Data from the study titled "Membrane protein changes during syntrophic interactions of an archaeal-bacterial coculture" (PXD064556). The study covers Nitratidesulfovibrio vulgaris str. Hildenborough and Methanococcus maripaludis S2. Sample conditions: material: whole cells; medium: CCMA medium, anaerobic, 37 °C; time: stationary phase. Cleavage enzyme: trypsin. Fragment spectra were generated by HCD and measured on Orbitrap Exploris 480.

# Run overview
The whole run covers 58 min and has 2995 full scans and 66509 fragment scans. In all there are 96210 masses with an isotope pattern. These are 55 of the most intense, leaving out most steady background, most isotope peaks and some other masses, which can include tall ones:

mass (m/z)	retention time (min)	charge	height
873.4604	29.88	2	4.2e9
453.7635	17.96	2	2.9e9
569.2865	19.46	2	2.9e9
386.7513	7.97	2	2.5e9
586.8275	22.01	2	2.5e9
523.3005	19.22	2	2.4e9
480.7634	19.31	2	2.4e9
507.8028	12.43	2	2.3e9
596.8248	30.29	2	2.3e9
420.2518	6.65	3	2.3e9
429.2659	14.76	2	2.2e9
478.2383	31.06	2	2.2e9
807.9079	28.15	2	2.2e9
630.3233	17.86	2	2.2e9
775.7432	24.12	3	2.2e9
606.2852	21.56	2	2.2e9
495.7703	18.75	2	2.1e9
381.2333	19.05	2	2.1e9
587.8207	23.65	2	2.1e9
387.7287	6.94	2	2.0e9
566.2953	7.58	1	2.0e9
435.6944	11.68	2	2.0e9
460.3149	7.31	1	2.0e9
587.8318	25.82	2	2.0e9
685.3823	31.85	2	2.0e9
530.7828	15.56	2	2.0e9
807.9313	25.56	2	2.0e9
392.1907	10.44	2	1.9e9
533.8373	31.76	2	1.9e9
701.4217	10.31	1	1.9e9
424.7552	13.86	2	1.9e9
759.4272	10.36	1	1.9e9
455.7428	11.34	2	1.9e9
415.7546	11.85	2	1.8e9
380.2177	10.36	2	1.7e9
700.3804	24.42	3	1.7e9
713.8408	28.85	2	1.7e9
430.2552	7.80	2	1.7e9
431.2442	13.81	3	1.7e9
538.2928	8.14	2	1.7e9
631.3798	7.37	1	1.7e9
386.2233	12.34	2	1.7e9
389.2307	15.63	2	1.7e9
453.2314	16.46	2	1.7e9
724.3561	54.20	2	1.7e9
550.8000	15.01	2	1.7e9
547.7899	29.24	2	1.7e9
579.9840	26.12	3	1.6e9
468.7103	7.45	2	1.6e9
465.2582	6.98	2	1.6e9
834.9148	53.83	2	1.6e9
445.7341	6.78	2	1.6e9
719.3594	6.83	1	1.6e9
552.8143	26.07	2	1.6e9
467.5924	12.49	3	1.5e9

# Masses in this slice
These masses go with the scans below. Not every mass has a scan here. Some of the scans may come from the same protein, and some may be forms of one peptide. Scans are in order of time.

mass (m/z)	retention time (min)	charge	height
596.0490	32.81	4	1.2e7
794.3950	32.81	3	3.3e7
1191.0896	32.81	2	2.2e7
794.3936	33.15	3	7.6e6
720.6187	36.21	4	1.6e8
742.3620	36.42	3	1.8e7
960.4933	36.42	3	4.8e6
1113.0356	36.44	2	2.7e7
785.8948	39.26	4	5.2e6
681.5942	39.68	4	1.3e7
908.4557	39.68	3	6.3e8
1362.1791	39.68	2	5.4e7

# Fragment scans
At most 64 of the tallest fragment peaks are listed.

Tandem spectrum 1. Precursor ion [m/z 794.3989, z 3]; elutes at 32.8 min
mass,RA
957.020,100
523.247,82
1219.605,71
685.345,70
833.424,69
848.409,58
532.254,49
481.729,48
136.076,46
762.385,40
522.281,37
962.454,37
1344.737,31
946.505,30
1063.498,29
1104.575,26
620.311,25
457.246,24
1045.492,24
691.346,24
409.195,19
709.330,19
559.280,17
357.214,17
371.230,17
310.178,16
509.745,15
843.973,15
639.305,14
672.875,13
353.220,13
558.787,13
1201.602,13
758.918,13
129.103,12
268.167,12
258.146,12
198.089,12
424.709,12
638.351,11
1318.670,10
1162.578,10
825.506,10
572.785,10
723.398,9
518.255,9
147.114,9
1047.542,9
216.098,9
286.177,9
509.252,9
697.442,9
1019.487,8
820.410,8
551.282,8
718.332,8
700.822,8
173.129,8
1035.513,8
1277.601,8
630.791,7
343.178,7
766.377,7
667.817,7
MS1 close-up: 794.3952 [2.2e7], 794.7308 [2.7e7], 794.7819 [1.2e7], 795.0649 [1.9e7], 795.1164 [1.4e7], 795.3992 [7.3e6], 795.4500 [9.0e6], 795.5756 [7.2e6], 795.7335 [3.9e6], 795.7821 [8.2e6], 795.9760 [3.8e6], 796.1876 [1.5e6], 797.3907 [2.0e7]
Putative peptide: RHDIYYNTVDGTLAAAYFYK
Chance of being right: 99%
Source protein: Adenylate kinase (adk, Q72AR0, Nitratidesulfovibrio vulgaris)
Matched peaks: 147.114 -> y1; 310.178 -> y2; 457.246 -> y3; 620.311 -> y4; 691.346 -> y5; 762.385 -> y6; 833.424 -> y7; 946.505 -> y8; 1104.575 -> y10; 1219.605 -> y11; 1318.670 -> y12; 409.195 -> b3; 522.281 -> b4; 685.345 -> b5; 343.178 -> b5(2+); 848.409 -> b6; 424.709 -> b6(2+); 962.454 -> b7; 481.729 -> b7(2+); 1063.498 -> b8; 532.254 -> b8(2+); 1162.578 -> b9; 1277.601 -> b10; 639.305 -> b10(2+); 667.817 -> b11(2+); 718.332 -> b12(2+); 129.103 -> y1-18; 1201.602 -> y11-18; 1045.492 -> b8-18; 523.247 -> b8-18(2+); 572.785 -> b9-18(2+); 630.791 -> b10-17(2+); 709.330 -> b12-18(2+); 820.410 -> a6; 198.089 -> int NT-18; 216.098 -> int NT; 136.076 -> immonium Y
Further peaks fit a co-eluting peptide: VSVALPEGLATPDAHVQGAPLLAR, charge 3, m/z 794.78; its peaks: 286.177 -> b3; 357.214 -> b4; 697.442 -> y7; 1344.737 -> y13

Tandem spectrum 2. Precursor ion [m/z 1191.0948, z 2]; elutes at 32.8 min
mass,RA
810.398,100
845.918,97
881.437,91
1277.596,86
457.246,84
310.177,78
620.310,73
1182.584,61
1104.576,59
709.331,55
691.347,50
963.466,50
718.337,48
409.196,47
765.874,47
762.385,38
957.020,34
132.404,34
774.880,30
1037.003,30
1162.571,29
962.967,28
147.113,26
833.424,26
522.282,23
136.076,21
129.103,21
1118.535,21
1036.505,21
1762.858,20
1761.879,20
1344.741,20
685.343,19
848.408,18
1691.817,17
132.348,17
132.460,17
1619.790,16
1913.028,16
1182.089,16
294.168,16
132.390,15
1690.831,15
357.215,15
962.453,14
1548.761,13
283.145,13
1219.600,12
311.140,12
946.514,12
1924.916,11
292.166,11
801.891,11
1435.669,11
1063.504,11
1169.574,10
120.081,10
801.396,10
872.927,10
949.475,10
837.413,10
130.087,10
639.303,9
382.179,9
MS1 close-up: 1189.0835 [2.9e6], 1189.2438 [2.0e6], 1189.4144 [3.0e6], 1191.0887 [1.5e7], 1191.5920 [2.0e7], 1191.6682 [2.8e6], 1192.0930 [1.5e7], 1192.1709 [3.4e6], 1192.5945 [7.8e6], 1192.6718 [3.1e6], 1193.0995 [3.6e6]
Same neutral mass as scan 1, in a different charge state and at about the same time. The peaks in common include scan 1's y3, y4, y5, y6, y7, y8, y10 and y11.
Putative peptide: RHDIYYNTVDGTLAAAYFYK
Chance of being right: 99%
Source protein: Adenylate kinase (adk, Q72AR0, Nitratidesulfovibrio vulgaris)
Matched peaks: 147.113 -> y1; 310.177 -> y2; 457.246 -> y3; 620.310 -> y4; 691.347 -> y5; 762.385 -> y6; 833.424 -> y7; 946.514 -> y8; 1104.576 -> y10; 1219.600 -> y11; 294.168 -> b2; 409.196 -> b3; 522.282 -> b4; 685.343 -> b5; 848.408 -> b6; 962.453 -> b7; 1063.504 -> b8; 1162.571 -> b9; 1277.596 -> b10; 639.303 -> b10(2+); 1435.669 -> b12; 718.337 -> b12(2+); 1548.761 -> b13; 774.880 -> b13(2+); 1619.790 -> b14; 810.398 -> b14(2+); 1690.831 -> b15; 845.918 -> b15(2+); 1761.879 -> b16; 881.437 -> b16(2+); 1924.916 -> b17; 962.967 -> b17(2+); 1036.505 -> b18(2+); 129.103 -> y1-18; 130.087 -> y1-17; 292.166 -> y2-18; 709.331 -> b12-18(2+); 765.874 -> b13-18(2+); 801.396 -> b14-18(2+); 801.891 -> b14-17(2+); 872.927 -> b16-17(2+); 1182.089 -> p-18(2+); 1182.584 -> p-17(2+); 283.145 -> int YF-28; 311.140 -> int YF; 357.215 -> int TLAA; 382.179 -> int AYF; 120.081 -> immonium F; 136.076 -> immonium Y; 963.466 -> b17(2+)+i; 1037.003 -> b18(2+)+i

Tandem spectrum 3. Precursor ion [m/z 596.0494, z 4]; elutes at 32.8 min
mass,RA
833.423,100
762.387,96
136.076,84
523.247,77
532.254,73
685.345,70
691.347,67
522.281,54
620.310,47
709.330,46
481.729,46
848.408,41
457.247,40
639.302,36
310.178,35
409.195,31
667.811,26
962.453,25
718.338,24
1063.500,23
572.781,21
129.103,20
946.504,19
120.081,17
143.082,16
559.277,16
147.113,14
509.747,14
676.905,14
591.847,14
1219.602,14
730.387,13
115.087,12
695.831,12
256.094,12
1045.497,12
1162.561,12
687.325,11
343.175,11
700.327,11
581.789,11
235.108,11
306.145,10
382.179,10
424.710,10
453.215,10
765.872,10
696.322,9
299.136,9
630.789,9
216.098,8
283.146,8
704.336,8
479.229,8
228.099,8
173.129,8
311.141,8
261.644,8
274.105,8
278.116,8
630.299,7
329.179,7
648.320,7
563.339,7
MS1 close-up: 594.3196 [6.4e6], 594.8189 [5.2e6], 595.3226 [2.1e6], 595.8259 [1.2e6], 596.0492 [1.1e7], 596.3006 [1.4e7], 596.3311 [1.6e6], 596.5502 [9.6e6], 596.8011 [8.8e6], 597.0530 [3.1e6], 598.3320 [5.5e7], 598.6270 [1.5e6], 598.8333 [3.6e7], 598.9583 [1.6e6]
Same neutral mass as scan 1, at another charge and at about the same time. The peaks in common include scan 1's y2, y3, y4, y5, y6, y7, y8 and y11.
Putative peptide: RHDIYYNTVDGTLAAAYFYK
Chance of being right: 99%
Source protein: Adenylate kinase (adk, Q72AR0, Nitratidesulfovibrio vulgaris)
Matched peaks: 147.113 -> y1; 310.178 -> y2; 457.247 -> y3; 620.310 -> y4; 691.347 -> y5; 762.387 -> y6; 833.423 -> y7; 946.504 -> y8; 1219.602 -> y11; 409.195 -> b3; 522.281 -> b4; 261.644 -> b4(2+); 685.345 -> b5; 343.175 -> b5(2+); 848.408 -> b6; 424.710 -> b6(2+); 962.453 -> b7; 481.729 -> b7(2+); 1063.500 -> b8; 532.254 -> b8(2+); 1162.561 -> b9; 581.789 -> b9(2+); 639.302 -> b10(2+); 667.811 -> b11(2+); 718.338 -> b12(2+); 479.229 -> b12(3+); 129.103 -> y1-18; 1045.497 -> b8-18; 523.247 -> b8-18(2+); 572.781 -> b9-18(2+); 630.299 -> b10-18(2+); 630.789 -> b10-17(2+); 709.330 -> b12-18(2+); 765.872 -> b13-18(2+); 115.087 -> int AA-28; 143.082 -> int AA; 216.098 -> int NT; 235.108 -> int AY; 256.094 -> int DGT-18; 274.105 -> int DGT; 278.116 -> int YN; 283.146 -> int YF-28; 306.145 -> int AAY; 311.141 -> int YF; 382.179 -> int AYF; 453.215 -> int AAYF; 120.081 -> immonium F; 136.076 -> immonium Y

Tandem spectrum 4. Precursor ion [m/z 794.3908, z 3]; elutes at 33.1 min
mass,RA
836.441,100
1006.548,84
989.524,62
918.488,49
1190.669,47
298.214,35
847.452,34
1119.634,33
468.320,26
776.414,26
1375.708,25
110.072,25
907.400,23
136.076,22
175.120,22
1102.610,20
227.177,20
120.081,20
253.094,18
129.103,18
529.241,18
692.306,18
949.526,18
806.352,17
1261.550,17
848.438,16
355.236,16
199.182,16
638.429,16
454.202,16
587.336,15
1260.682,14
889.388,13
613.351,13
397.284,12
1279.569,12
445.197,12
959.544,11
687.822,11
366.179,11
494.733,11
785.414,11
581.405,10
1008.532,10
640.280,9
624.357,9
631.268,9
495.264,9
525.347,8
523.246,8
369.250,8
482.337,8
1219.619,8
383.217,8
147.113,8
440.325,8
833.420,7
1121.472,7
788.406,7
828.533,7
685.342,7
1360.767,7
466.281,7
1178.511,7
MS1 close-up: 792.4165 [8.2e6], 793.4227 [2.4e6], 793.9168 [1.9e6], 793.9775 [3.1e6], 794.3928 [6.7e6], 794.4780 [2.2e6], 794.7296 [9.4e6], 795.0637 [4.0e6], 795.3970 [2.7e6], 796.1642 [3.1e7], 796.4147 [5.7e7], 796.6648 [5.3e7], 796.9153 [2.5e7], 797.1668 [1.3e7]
Putative peptide: no reliable match
Seems to contain ions of: LLAVALGLPDQIAHR, charge 2, m/z 793.98; its peaks: 175.120 -> y1; 227.177 -> b2; 298.214 -> b3; 383.217 -> y3; 397.284 -> b4; 468.320 -> b5; 581.405 -> b6; 624.357 -> y5; 836.441 -> y7; 949.526 -> y8; 1006.548 -> y9; 1119.634 -> y10; 1190.669 -> y11; 1360.767 -> y13

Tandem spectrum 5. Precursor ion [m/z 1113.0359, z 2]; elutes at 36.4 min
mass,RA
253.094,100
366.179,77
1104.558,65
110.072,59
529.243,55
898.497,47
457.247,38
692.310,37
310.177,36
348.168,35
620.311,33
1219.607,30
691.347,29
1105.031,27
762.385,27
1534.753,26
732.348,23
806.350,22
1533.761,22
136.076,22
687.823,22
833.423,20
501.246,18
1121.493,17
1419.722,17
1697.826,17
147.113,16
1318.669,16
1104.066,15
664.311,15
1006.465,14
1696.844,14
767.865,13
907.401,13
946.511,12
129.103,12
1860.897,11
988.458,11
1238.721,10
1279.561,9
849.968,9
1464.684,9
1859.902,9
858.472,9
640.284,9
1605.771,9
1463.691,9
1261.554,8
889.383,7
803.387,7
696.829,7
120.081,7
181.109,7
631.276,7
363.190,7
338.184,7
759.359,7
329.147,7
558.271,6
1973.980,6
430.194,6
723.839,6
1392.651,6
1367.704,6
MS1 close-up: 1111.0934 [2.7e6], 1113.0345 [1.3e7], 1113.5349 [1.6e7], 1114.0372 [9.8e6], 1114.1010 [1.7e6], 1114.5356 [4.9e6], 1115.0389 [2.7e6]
Compared with scan 3, the neutral mass is about 156.11 Da lighter. Recurring here: scan 3's y2, y3, y4, y5, y6, y7, y8 and y11. Shifted by that mass: scan 3's b4 to 366.179 (b3 here), b5 to 529.243 (b4 here), b6 to 692.310 (b5 here), b7 to 806.350 (b6 here), b8 to 907.401 (b7 here).
Putative peptide: HDIYYNTVDGTLAAAYFYK
Chance of being right: 99%
Source protein: Adenylate kinase (adk, Q72AR0, Nitratidesulfovibrio vulgaris)
Matched peaks: 147.113 -> y1; 310.177 -> y2; 457.247 -> y3; 620.311 -> y4; 691.347 -> y5; 762.385 -> y6; 833.423 -> y7; 946.511 -> y8; 1219.607 -> y11; 1318.669 -> y12; 1419.722 -> y13; 1533.761 -> y14; 1696.844 -> y15; 1859.902 -> y16; 253.094 -> b2; 366.179 -> b3; 529.243 -> b4; 692.310 -> b5; 806.350 -> b6; 907.401 -> b7; 1006.465 -> b8; 1121.493 -> b9; 1279.561 -> b11; 640.284 -> b11(2+); 1392.651 -> b12; 696.829 -> b12(2+); 1463.691 -> b13; 732.348 -> b13(2+); 767.865 -> b14(2+); 1605.771 -> b15; 803.387 -> b15(2+); 129.103 -> y1-18; 348.168 -> b3-18; 889.383 -> b7-18; 988.458 -> b8-18; 1261.554 -> b11-18; 631.276 -> b11-18(2+); 687.823 -> b12-18(2+); 723.839 -> b13-17(2+); 759.359 -> b14-17(2+); 338.184 -> a3; 501.246 -> a4; 664.311 -> a5; 110.072 -> immonium H; 120.081 -> immonium F; 136.076 -> immonium Y; 1464.684 -> b13+i; 1534.753 -> y14+i; 1860.897 -> y16+i
Further peaks fit a co-eluting peptide: NDVTPPPHEPGLLPVWLSEK, charge 2, m/z 1113.09; its peaks: 329.147 -> b3; 363.190 -> y3; 430.194 -> b4; 858.472 -> y7; 1238.721 -> y11; 1367.704 -> b13

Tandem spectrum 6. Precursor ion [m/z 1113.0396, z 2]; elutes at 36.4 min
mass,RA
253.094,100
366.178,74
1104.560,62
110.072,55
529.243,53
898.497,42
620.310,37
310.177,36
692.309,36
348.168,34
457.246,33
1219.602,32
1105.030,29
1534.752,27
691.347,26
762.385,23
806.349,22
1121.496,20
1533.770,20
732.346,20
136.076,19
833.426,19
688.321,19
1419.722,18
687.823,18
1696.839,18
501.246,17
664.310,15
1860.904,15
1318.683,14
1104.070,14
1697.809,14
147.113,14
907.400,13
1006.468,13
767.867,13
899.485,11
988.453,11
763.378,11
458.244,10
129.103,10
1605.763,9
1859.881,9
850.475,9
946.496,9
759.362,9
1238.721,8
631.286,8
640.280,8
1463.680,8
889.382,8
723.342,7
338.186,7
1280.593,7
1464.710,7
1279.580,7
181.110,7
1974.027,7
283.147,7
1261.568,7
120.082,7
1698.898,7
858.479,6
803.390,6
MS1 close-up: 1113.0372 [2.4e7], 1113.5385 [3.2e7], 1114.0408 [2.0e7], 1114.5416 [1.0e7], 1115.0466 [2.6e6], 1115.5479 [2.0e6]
Same precursor as scan 5 and at about the same time. Recurring here: that scan's y7, y8, y11, y12, y13, y14, y15 and y16.
Putative peptide: HDIYYNTVDGTLAAAYFYK
Chance of being right: 99%
Source protein: Adenylate kinase (adk, Q72AR0, Nitratidesulfovibrio vulgaris)
Matched peaks: 147.113 -> y1; 310.177 -> y2; 457.246 -> y3; 620.310 -> y4; 691.347 -> y5; 762.385 -> y6; 833.426 -> y7; 946.496 -> y8; 1219.602 -> y11; 1318.683 -> y12; 1419.722 -> y13; 1533.770 -> y14; 1696.839 -> y15; 1859.881 -> y16; 253.094 -> b2; 366.178 -> b3; 529.243 -> b4; 692.309 -> b5; 806.349 -> b6; 907.400 -> b7; 1006.468 -> b8; 1121.496 -> b9; 640.280 -> b11(2+); 1463.680 -> b13; 732.346 -> b13(2+); 767.867 -> b14(2+); 1605.763 -> b15; 803.390 -> b15(2+); 129.103 -> y1-18; 348.168 -> b3-18; 889.382 -> b7-18; 988.453 -> b8-18; 631.286 -> b11-18(2+); 687.823 -> b12-18(2+); 688.321 -> b12-17(2+); 723.342 -> b13-18(2+); 338.186 -> a3; 501.246 -> a4; 664.310 -> a5; 110.072 -> immonium H; 120.082 -> immonium F; 136.076 -> immonium Y

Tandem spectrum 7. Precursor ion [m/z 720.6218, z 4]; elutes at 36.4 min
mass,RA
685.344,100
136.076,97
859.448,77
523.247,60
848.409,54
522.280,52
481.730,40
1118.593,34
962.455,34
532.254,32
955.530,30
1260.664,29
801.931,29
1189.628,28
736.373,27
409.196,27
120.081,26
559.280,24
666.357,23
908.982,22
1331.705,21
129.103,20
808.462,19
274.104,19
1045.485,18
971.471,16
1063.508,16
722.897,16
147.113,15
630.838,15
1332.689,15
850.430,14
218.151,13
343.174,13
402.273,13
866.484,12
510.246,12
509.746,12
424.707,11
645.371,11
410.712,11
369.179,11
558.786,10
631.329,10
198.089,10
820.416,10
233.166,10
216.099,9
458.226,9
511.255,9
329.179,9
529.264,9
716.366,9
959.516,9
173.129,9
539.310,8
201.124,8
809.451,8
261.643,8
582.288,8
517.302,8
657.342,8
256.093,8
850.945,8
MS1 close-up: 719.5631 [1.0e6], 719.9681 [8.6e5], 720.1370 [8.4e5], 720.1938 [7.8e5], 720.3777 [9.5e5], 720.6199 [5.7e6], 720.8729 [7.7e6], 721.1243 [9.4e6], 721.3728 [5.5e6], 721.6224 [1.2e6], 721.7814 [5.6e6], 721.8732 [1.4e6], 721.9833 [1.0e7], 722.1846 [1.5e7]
Compared with scan 2, the neutral mass is about 498.28 Da heavier. Recurring here: that scan's b3, b4, b5, b6, b7, b8 and y1. Moved by the same mass: that scan's y2 to 808.462 (y7 here), y3 to 955.530 (y8 here), y4 to 1118.593 (y9 here), y5 to 1189.628 (y10 here), y6 to 1260.664 (y11 here).
Putative peptide: RHDIYYNTVDGTLAAAYFYKDLAAK
Chance of being right: 99%
Source protein: Adenylate kinase (adk, Q72AR0, Nitratidesulfovibrio vulgaris)
Matched peaks: 147.113 -> y1; 218.151 -> y2; 402.273 -> y4; 517.302 -> y5; 808.462 -> y7; 955.530 -> y8; 1118.593 -> y9; 1189.628 -> y10; 1260.664 -> y11; 630.838 -> y11(2+); 1331.705 -> y12; 666.357 -> y12(2+); 722.897 -> y13(2+); 801.931 -> y15(2+); 859.448 -> y16(2+); 908.982 -> y17(2+); 409.196 -> b3; 522.280 -> b4; 261.643 -> b4(2+); 685.344 -> b5; 343.174 -> b5(2+); 848.409 -> b6; 424.707 -> b6(2+); 962.455 -> b7; 481.730 -> b7(2+); 1063.508 -> b8; 532.254 -> b8(2+); 129.103 -> y1-18; 201.124 -> y2-17; 1045.485 -> b8-18; 523.247 -> b8-18(2+); 820.416 -> a6; 716.366 -> p-17(4+); 198.089 -> int NT-18; 216.099 -> int NT; 256.093 -> int DGT-18; 274.104 -> int DGT; 120.081 -> immonium F; 136.076 -> immonium Y

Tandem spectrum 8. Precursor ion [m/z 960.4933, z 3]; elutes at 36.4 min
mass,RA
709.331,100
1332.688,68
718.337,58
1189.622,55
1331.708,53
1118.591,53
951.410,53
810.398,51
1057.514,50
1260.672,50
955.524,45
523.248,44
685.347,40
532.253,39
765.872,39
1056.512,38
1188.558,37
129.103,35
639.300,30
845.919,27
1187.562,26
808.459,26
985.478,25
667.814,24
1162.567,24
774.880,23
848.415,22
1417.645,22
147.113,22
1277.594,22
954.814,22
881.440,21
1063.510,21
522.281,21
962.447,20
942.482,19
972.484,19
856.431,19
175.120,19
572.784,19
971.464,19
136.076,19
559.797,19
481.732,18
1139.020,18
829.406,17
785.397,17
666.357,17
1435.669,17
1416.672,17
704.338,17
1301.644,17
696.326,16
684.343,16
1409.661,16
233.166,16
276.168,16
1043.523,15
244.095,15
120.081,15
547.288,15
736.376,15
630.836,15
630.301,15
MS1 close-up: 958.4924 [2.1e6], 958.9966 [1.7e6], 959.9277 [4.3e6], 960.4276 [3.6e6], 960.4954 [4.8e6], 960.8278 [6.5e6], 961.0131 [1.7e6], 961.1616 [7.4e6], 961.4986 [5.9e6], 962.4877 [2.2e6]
The same neutral mass as scan 7, at another charge and at about the same time. Shared peaks include scan 7's y7, y8, y9, y10, y11, y11(2+), y12 and y12(2+).
Putative peptide: RHDIYYNTVDGTLAAAYFYKDLAAK
Chance of being right: 99%
Source protein: Adenylate kinase (adk, Q72AR0, Nitratidesulfovibrio vulgaris)
Matched peaks: 147.113 -> y1; 808.459 -> y7; 955.524 -> y8; 1118.591 -> y9; 559.797 -> y9(2+); 1189.622 -> y10; 1260.672 -> y11; 630.836 -> y11(2+); 1331.708 -> y12; 666.357 -> y12(2+); 522.281 -> b4; 685.347 -> b5; 848.415 -> b6; 962.447 -> b7; 481.732 -> b7(2+); 1063.510 -> b8; 532.253 -> b8(2+); 1162.567 -> b9; 1277.594 -> b10; 639.300 -> b10(2+); 667.814 -> b11(2+); 1435.669 -> b12; 718.337 -> b12(2+); 774.880 -> b13(2+); 810.398 -> b14(2+); 845.919 -> b15(2+); 881.440 -> b16(2+); 129.103 -> y1-18; 523.248 -> b8-18(2+); 572.784 -> b9-18(2+); 630.301 -> b10-18(2+); 1417.645 -> b12-18; 709.331 -> b12-18(2+); 765.872 -> b13-18(2+); 954.814 -> p-17(3+); 120.081 -> immonium F; 136.076 -> immonium Y
Further peaks fit a co-eluting peptide: ENMEDLMAEATHAAETR, charge 2, m/z 959.92; its peaks: 175.120 -> y1; 244.095 -> b2; 276.168 -> y2; 547.288 -> y5; 684.343 -> y6; 785.397 -> y7; 856.431 -> y8; 985.478 -> y9; 1056.512 -> y10

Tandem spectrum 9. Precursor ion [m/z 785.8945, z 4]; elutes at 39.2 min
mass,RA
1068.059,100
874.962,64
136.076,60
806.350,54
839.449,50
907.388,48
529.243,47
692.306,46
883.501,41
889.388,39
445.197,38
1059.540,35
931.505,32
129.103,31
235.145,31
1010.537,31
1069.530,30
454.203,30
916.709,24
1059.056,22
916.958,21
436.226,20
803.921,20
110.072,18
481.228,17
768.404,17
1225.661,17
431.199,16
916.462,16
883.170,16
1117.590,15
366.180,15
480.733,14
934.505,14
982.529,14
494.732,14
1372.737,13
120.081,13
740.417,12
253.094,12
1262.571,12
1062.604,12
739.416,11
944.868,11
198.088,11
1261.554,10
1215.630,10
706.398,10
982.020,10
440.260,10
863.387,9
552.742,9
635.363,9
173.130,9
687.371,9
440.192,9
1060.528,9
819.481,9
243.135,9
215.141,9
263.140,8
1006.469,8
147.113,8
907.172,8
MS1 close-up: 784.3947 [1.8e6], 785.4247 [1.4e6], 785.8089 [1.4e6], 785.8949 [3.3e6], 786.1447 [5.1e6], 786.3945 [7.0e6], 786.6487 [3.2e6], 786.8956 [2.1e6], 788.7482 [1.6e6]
Compared with scan 6, the neutral mass is about 915.48 Da heavier. The peaks in common include scan 6's b2, b3, b4, b5, b6, b7, b8 and y1. Shifted by that mass: scan 6's y2 to 1225.661 (y11 here), y3 to 1372.737 (y12 here).
Putative peptide: HDIYYNTVDGTLAAAYFYKDLAAKGMTK
Chance of being right: 99%
Source protein: Adenylate kinase (adk, Q72AR0, Nitratidesulfovibrio vulgaris)
Matched peaks: 147.113 -> y1; 436.226 -> y4; 635.363 -> y6; 706.398 -> y7; 819.481 -> y8; 934.505 -> y9; 1062.604 -> y10; 1225.661 -> y11; 1372.737 -> y12; 768.404 -> y13(2+); 803.921 -> y14(2+); 839.449 -> y15(2+); 874.962 -> y16(2+); 931.505 -> y17(2+); 982.020 -> y18(2+); 1010.537 -> y19(2+); 1068.059 -> y20(2+); 1117.590 -> y21(2+); 253.094 -> b2; 366.180 -> b3; 529.243 -> b4; 692.306 -> b5; 806.350 -> b6; 907.388 -> b7; 454.203 -> b7(2+); 1006.469 -> b8; 129.103 -> y1-18; 1059.056 -> y20-18(2+); 1059.540 -> y20-17(2+); 889.388 -> b7-18; 445.197 -> b7-18(2+); 494.732 -> b8-18(2+); 552.742 -> b9-17(2+); 1261.554 -> b11-18; 215.141 -> int TL; 110.072 -> immonium H; 120.081 -> immonium F; 136.076 -> immonium Y; 982.529 -> y18(2+)+i

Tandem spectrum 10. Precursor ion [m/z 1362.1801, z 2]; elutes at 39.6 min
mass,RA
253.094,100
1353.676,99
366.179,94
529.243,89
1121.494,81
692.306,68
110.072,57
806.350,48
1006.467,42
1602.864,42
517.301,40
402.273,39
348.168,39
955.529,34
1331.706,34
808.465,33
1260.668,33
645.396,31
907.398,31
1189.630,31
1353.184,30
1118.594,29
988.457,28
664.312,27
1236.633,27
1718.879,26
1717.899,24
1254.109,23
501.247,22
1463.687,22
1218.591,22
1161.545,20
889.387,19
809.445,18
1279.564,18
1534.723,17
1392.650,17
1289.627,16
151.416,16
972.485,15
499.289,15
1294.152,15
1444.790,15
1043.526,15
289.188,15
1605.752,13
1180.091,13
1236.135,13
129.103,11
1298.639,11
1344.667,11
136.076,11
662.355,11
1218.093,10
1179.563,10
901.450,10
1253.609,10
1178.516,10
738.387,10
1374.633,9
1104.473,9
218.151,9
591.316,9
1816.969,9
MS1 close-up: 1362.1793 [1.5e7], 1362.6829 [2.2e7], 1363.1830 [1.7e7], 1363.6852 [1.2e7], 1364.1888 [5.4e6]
Compared with scan 8, this peptide measures about 156.11 Da lighter. Recurring here: that scan's y7, y8, y9, y10, y11 and y12. Moved by the same mass: scan 8's b4 to 366.179 (b3 here), b5 to 529.243 (b4 here), b6 to 692.306 (b5 here), b7 to 806.350 (b6 here), b8 to 907.398 (b7 here).
Putative peptide: HDIYYNTVDGTLAAAYFYKDLAAK
Chance of being right: 99%
Source protein: Adenylate kinase (adk, Q72AR0, Nitratidesulfovibrio vulgaris)
Matched peaks: 218.151 -> y2; 289.188 -> y3; 402.273 -> y4; 517.301 -> y5; 645.396 -> y6; 808.465 -> y7; 955.529 -> y8; 1118.594 -> y9; 1189.630 -> y10; 1260.668 -> y11; 1331.706 -> y12; 1444.790 -> y13; 1602.864 -> y15; 1717.899 -> y16; 1816.969 -> y17; 1236.135 -> y22(2+); 253.094 -> b2; 366.179 -> b3; 529.243 -> b4; 692.306 -> b5; 806.350 -> b6; 907.398 -> b7; 1006.467 -> b8; 1121.494 -> b9; 1178.516 -> b10; 1279.564 -> b11; 1392.650 -> b12; 1463.687 -> b13; 1534.723 -> b14; 1605.752 -> b15; 1161.545 -> b20(2+); 1218.093 -> b21(2+); 1253.609 -> b22(2+); 129.103 -> y1-18; 499.289 -> y5-18; 348.168 -> b3-18; 889.387 -> b7-18; 988.457 -> b8-18; 1104.473 -> b9-17; 1374.633 -> b12-18; 501.247 -> a4; 664.312 -> a5; 1353.184 -> p-18(2+); 1353.676 -> p-17(2+); 110.072 -> immonium H; 136.076 -> immonium Y; 1218.591 -> b21(2+)+i; 1236.633 -> y22(2+)+i; 1254.109 -> b22(2+)+i

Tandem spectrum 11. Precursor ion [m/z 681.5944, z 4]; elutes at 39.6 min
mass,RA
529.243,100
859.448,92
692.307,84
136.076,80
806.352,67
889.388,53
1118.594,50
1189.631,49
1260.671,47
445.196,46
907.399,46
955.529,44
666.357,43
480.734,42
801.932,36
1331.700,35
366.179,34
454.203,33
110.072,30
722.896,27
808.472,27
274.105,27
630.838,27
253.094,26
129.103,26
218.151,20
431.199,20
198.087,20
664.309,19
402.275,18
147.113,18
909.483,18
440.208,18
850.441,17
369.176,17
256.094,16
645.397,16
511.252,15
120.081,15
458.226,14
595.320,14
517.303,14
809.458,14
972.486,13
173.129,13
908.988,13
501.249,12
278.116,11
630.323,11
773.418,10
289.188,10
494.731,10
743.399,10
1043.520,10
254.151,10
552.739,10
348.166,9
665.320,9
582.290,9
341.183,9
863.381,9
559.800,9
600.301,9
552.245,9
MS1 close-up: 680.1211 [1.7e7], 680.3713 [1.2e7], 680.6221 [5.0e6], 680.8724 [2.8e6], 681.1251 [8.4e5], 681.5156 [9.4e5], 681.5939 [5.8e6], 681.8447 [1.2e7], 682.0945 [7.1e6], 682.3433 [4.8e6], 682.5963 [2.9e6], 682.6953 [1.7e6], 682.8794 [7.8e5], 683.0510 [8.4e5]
Same neutral mass as scan 10, in a different charge state and at about the same time. Recurring here: scan 10's y4, y5, y6, y8, y9, y10, y11 and y12.
Putative peptide: HDIYYNTVDGTLAAAYFYKDLAAK
Chance of being right: 99%
Source protein: Adenylate kinase (adk, Q72AR0, Nitratidesulfovibrio vulgaris)
Matched peaks: 147.113 -> y1; 218.151 -> y2; 289.188 -> y3; 402.275 -> y4; 517.303 -> y5; 645.397 -> y6; 955.529 -> y8; 1118.594 -> y9; 559.800 -> y9(2+); 1189.631 -> y10; 595.320 -> y10(2+); 1260.671 -> y11; 630.838 -> y11(2+); 1331.700 -> y12; 666.357 -> y12(2+); 722.896 -> y13(2+); 773.418 -> y14(2+); 801.932 -> y15(2+); 859.448 -> y16(2+); 908.988 -> y17(2+); 253.094 -> b2; 366.179 -> b3; 529.243 -> b4; 692.307 -> b5; 806.352 -> b6; 907.399 -> b7; 454.203 -> b7(2+); 129.103 -> y1-18; 850.441 -> y16-18(2+); 348.166 -> b3-18; 889.388 -> b7-18; 445.196 -> b7-18(2+); 494.731 -> b8-18(2+); 552.245 -> b9-18(2+); 552.739 -> b9-17(2+); 501.249 -> a4; 664.309 -> a5; 256.094 -> int DGT-18; 274.105 -> int DGT; 278.116 -> int YN; 110.072 -> immonium H; 120.081 -> immonium F; 136.076 -> immonium Y; 909.483 -> y17(2+)+i

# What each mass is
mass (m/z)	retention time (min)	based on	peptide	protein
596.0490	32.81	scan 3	RHDIYYNTVDGTLAAAYFYK	adk
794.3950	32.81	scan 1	RHDIYYNTVDGTLAAAYFYK	adk
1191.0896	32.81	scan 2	RHDIYYNTVDGTLAAAYFYK	adk
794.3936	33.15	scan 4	no label	-
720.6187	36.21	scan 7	RHDIYYNTVDGTLAAAYFYKDLAAK	adk
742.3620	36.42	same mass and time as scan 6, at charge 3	HDIYYNTVDGTLAAAYFYK	adk
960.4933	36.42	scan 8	RHDIYYNTVDGTLAAAYFYKDLAAK	adk
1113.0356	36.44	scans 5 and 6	HDIYYNTVDGTLAAAYFYK	adk
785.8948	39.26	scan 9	HDIYYNTVDGTLAAAYFYKDLAAKGMTK	adk
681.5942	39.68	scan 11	HDIYYNTVDGTLAAAYFYKDLAAK	adk
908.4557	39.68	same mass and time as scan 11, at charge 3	HDIYYNTVDGTLAAAYFYKDLAAK	adk
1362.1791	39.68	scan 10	HDIYYNTVDGTLAAAYFYKDLAAK	adk

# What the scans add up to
- Scans 1, 2, 3, 5, 6, 7, 8, 9, 10 and 11: 5 peptides of Adenylate kinase (adk, Q72AR0, Nitratidesulfovibrio vulgaris). These scans cover residues 173-201 of its 223 residues.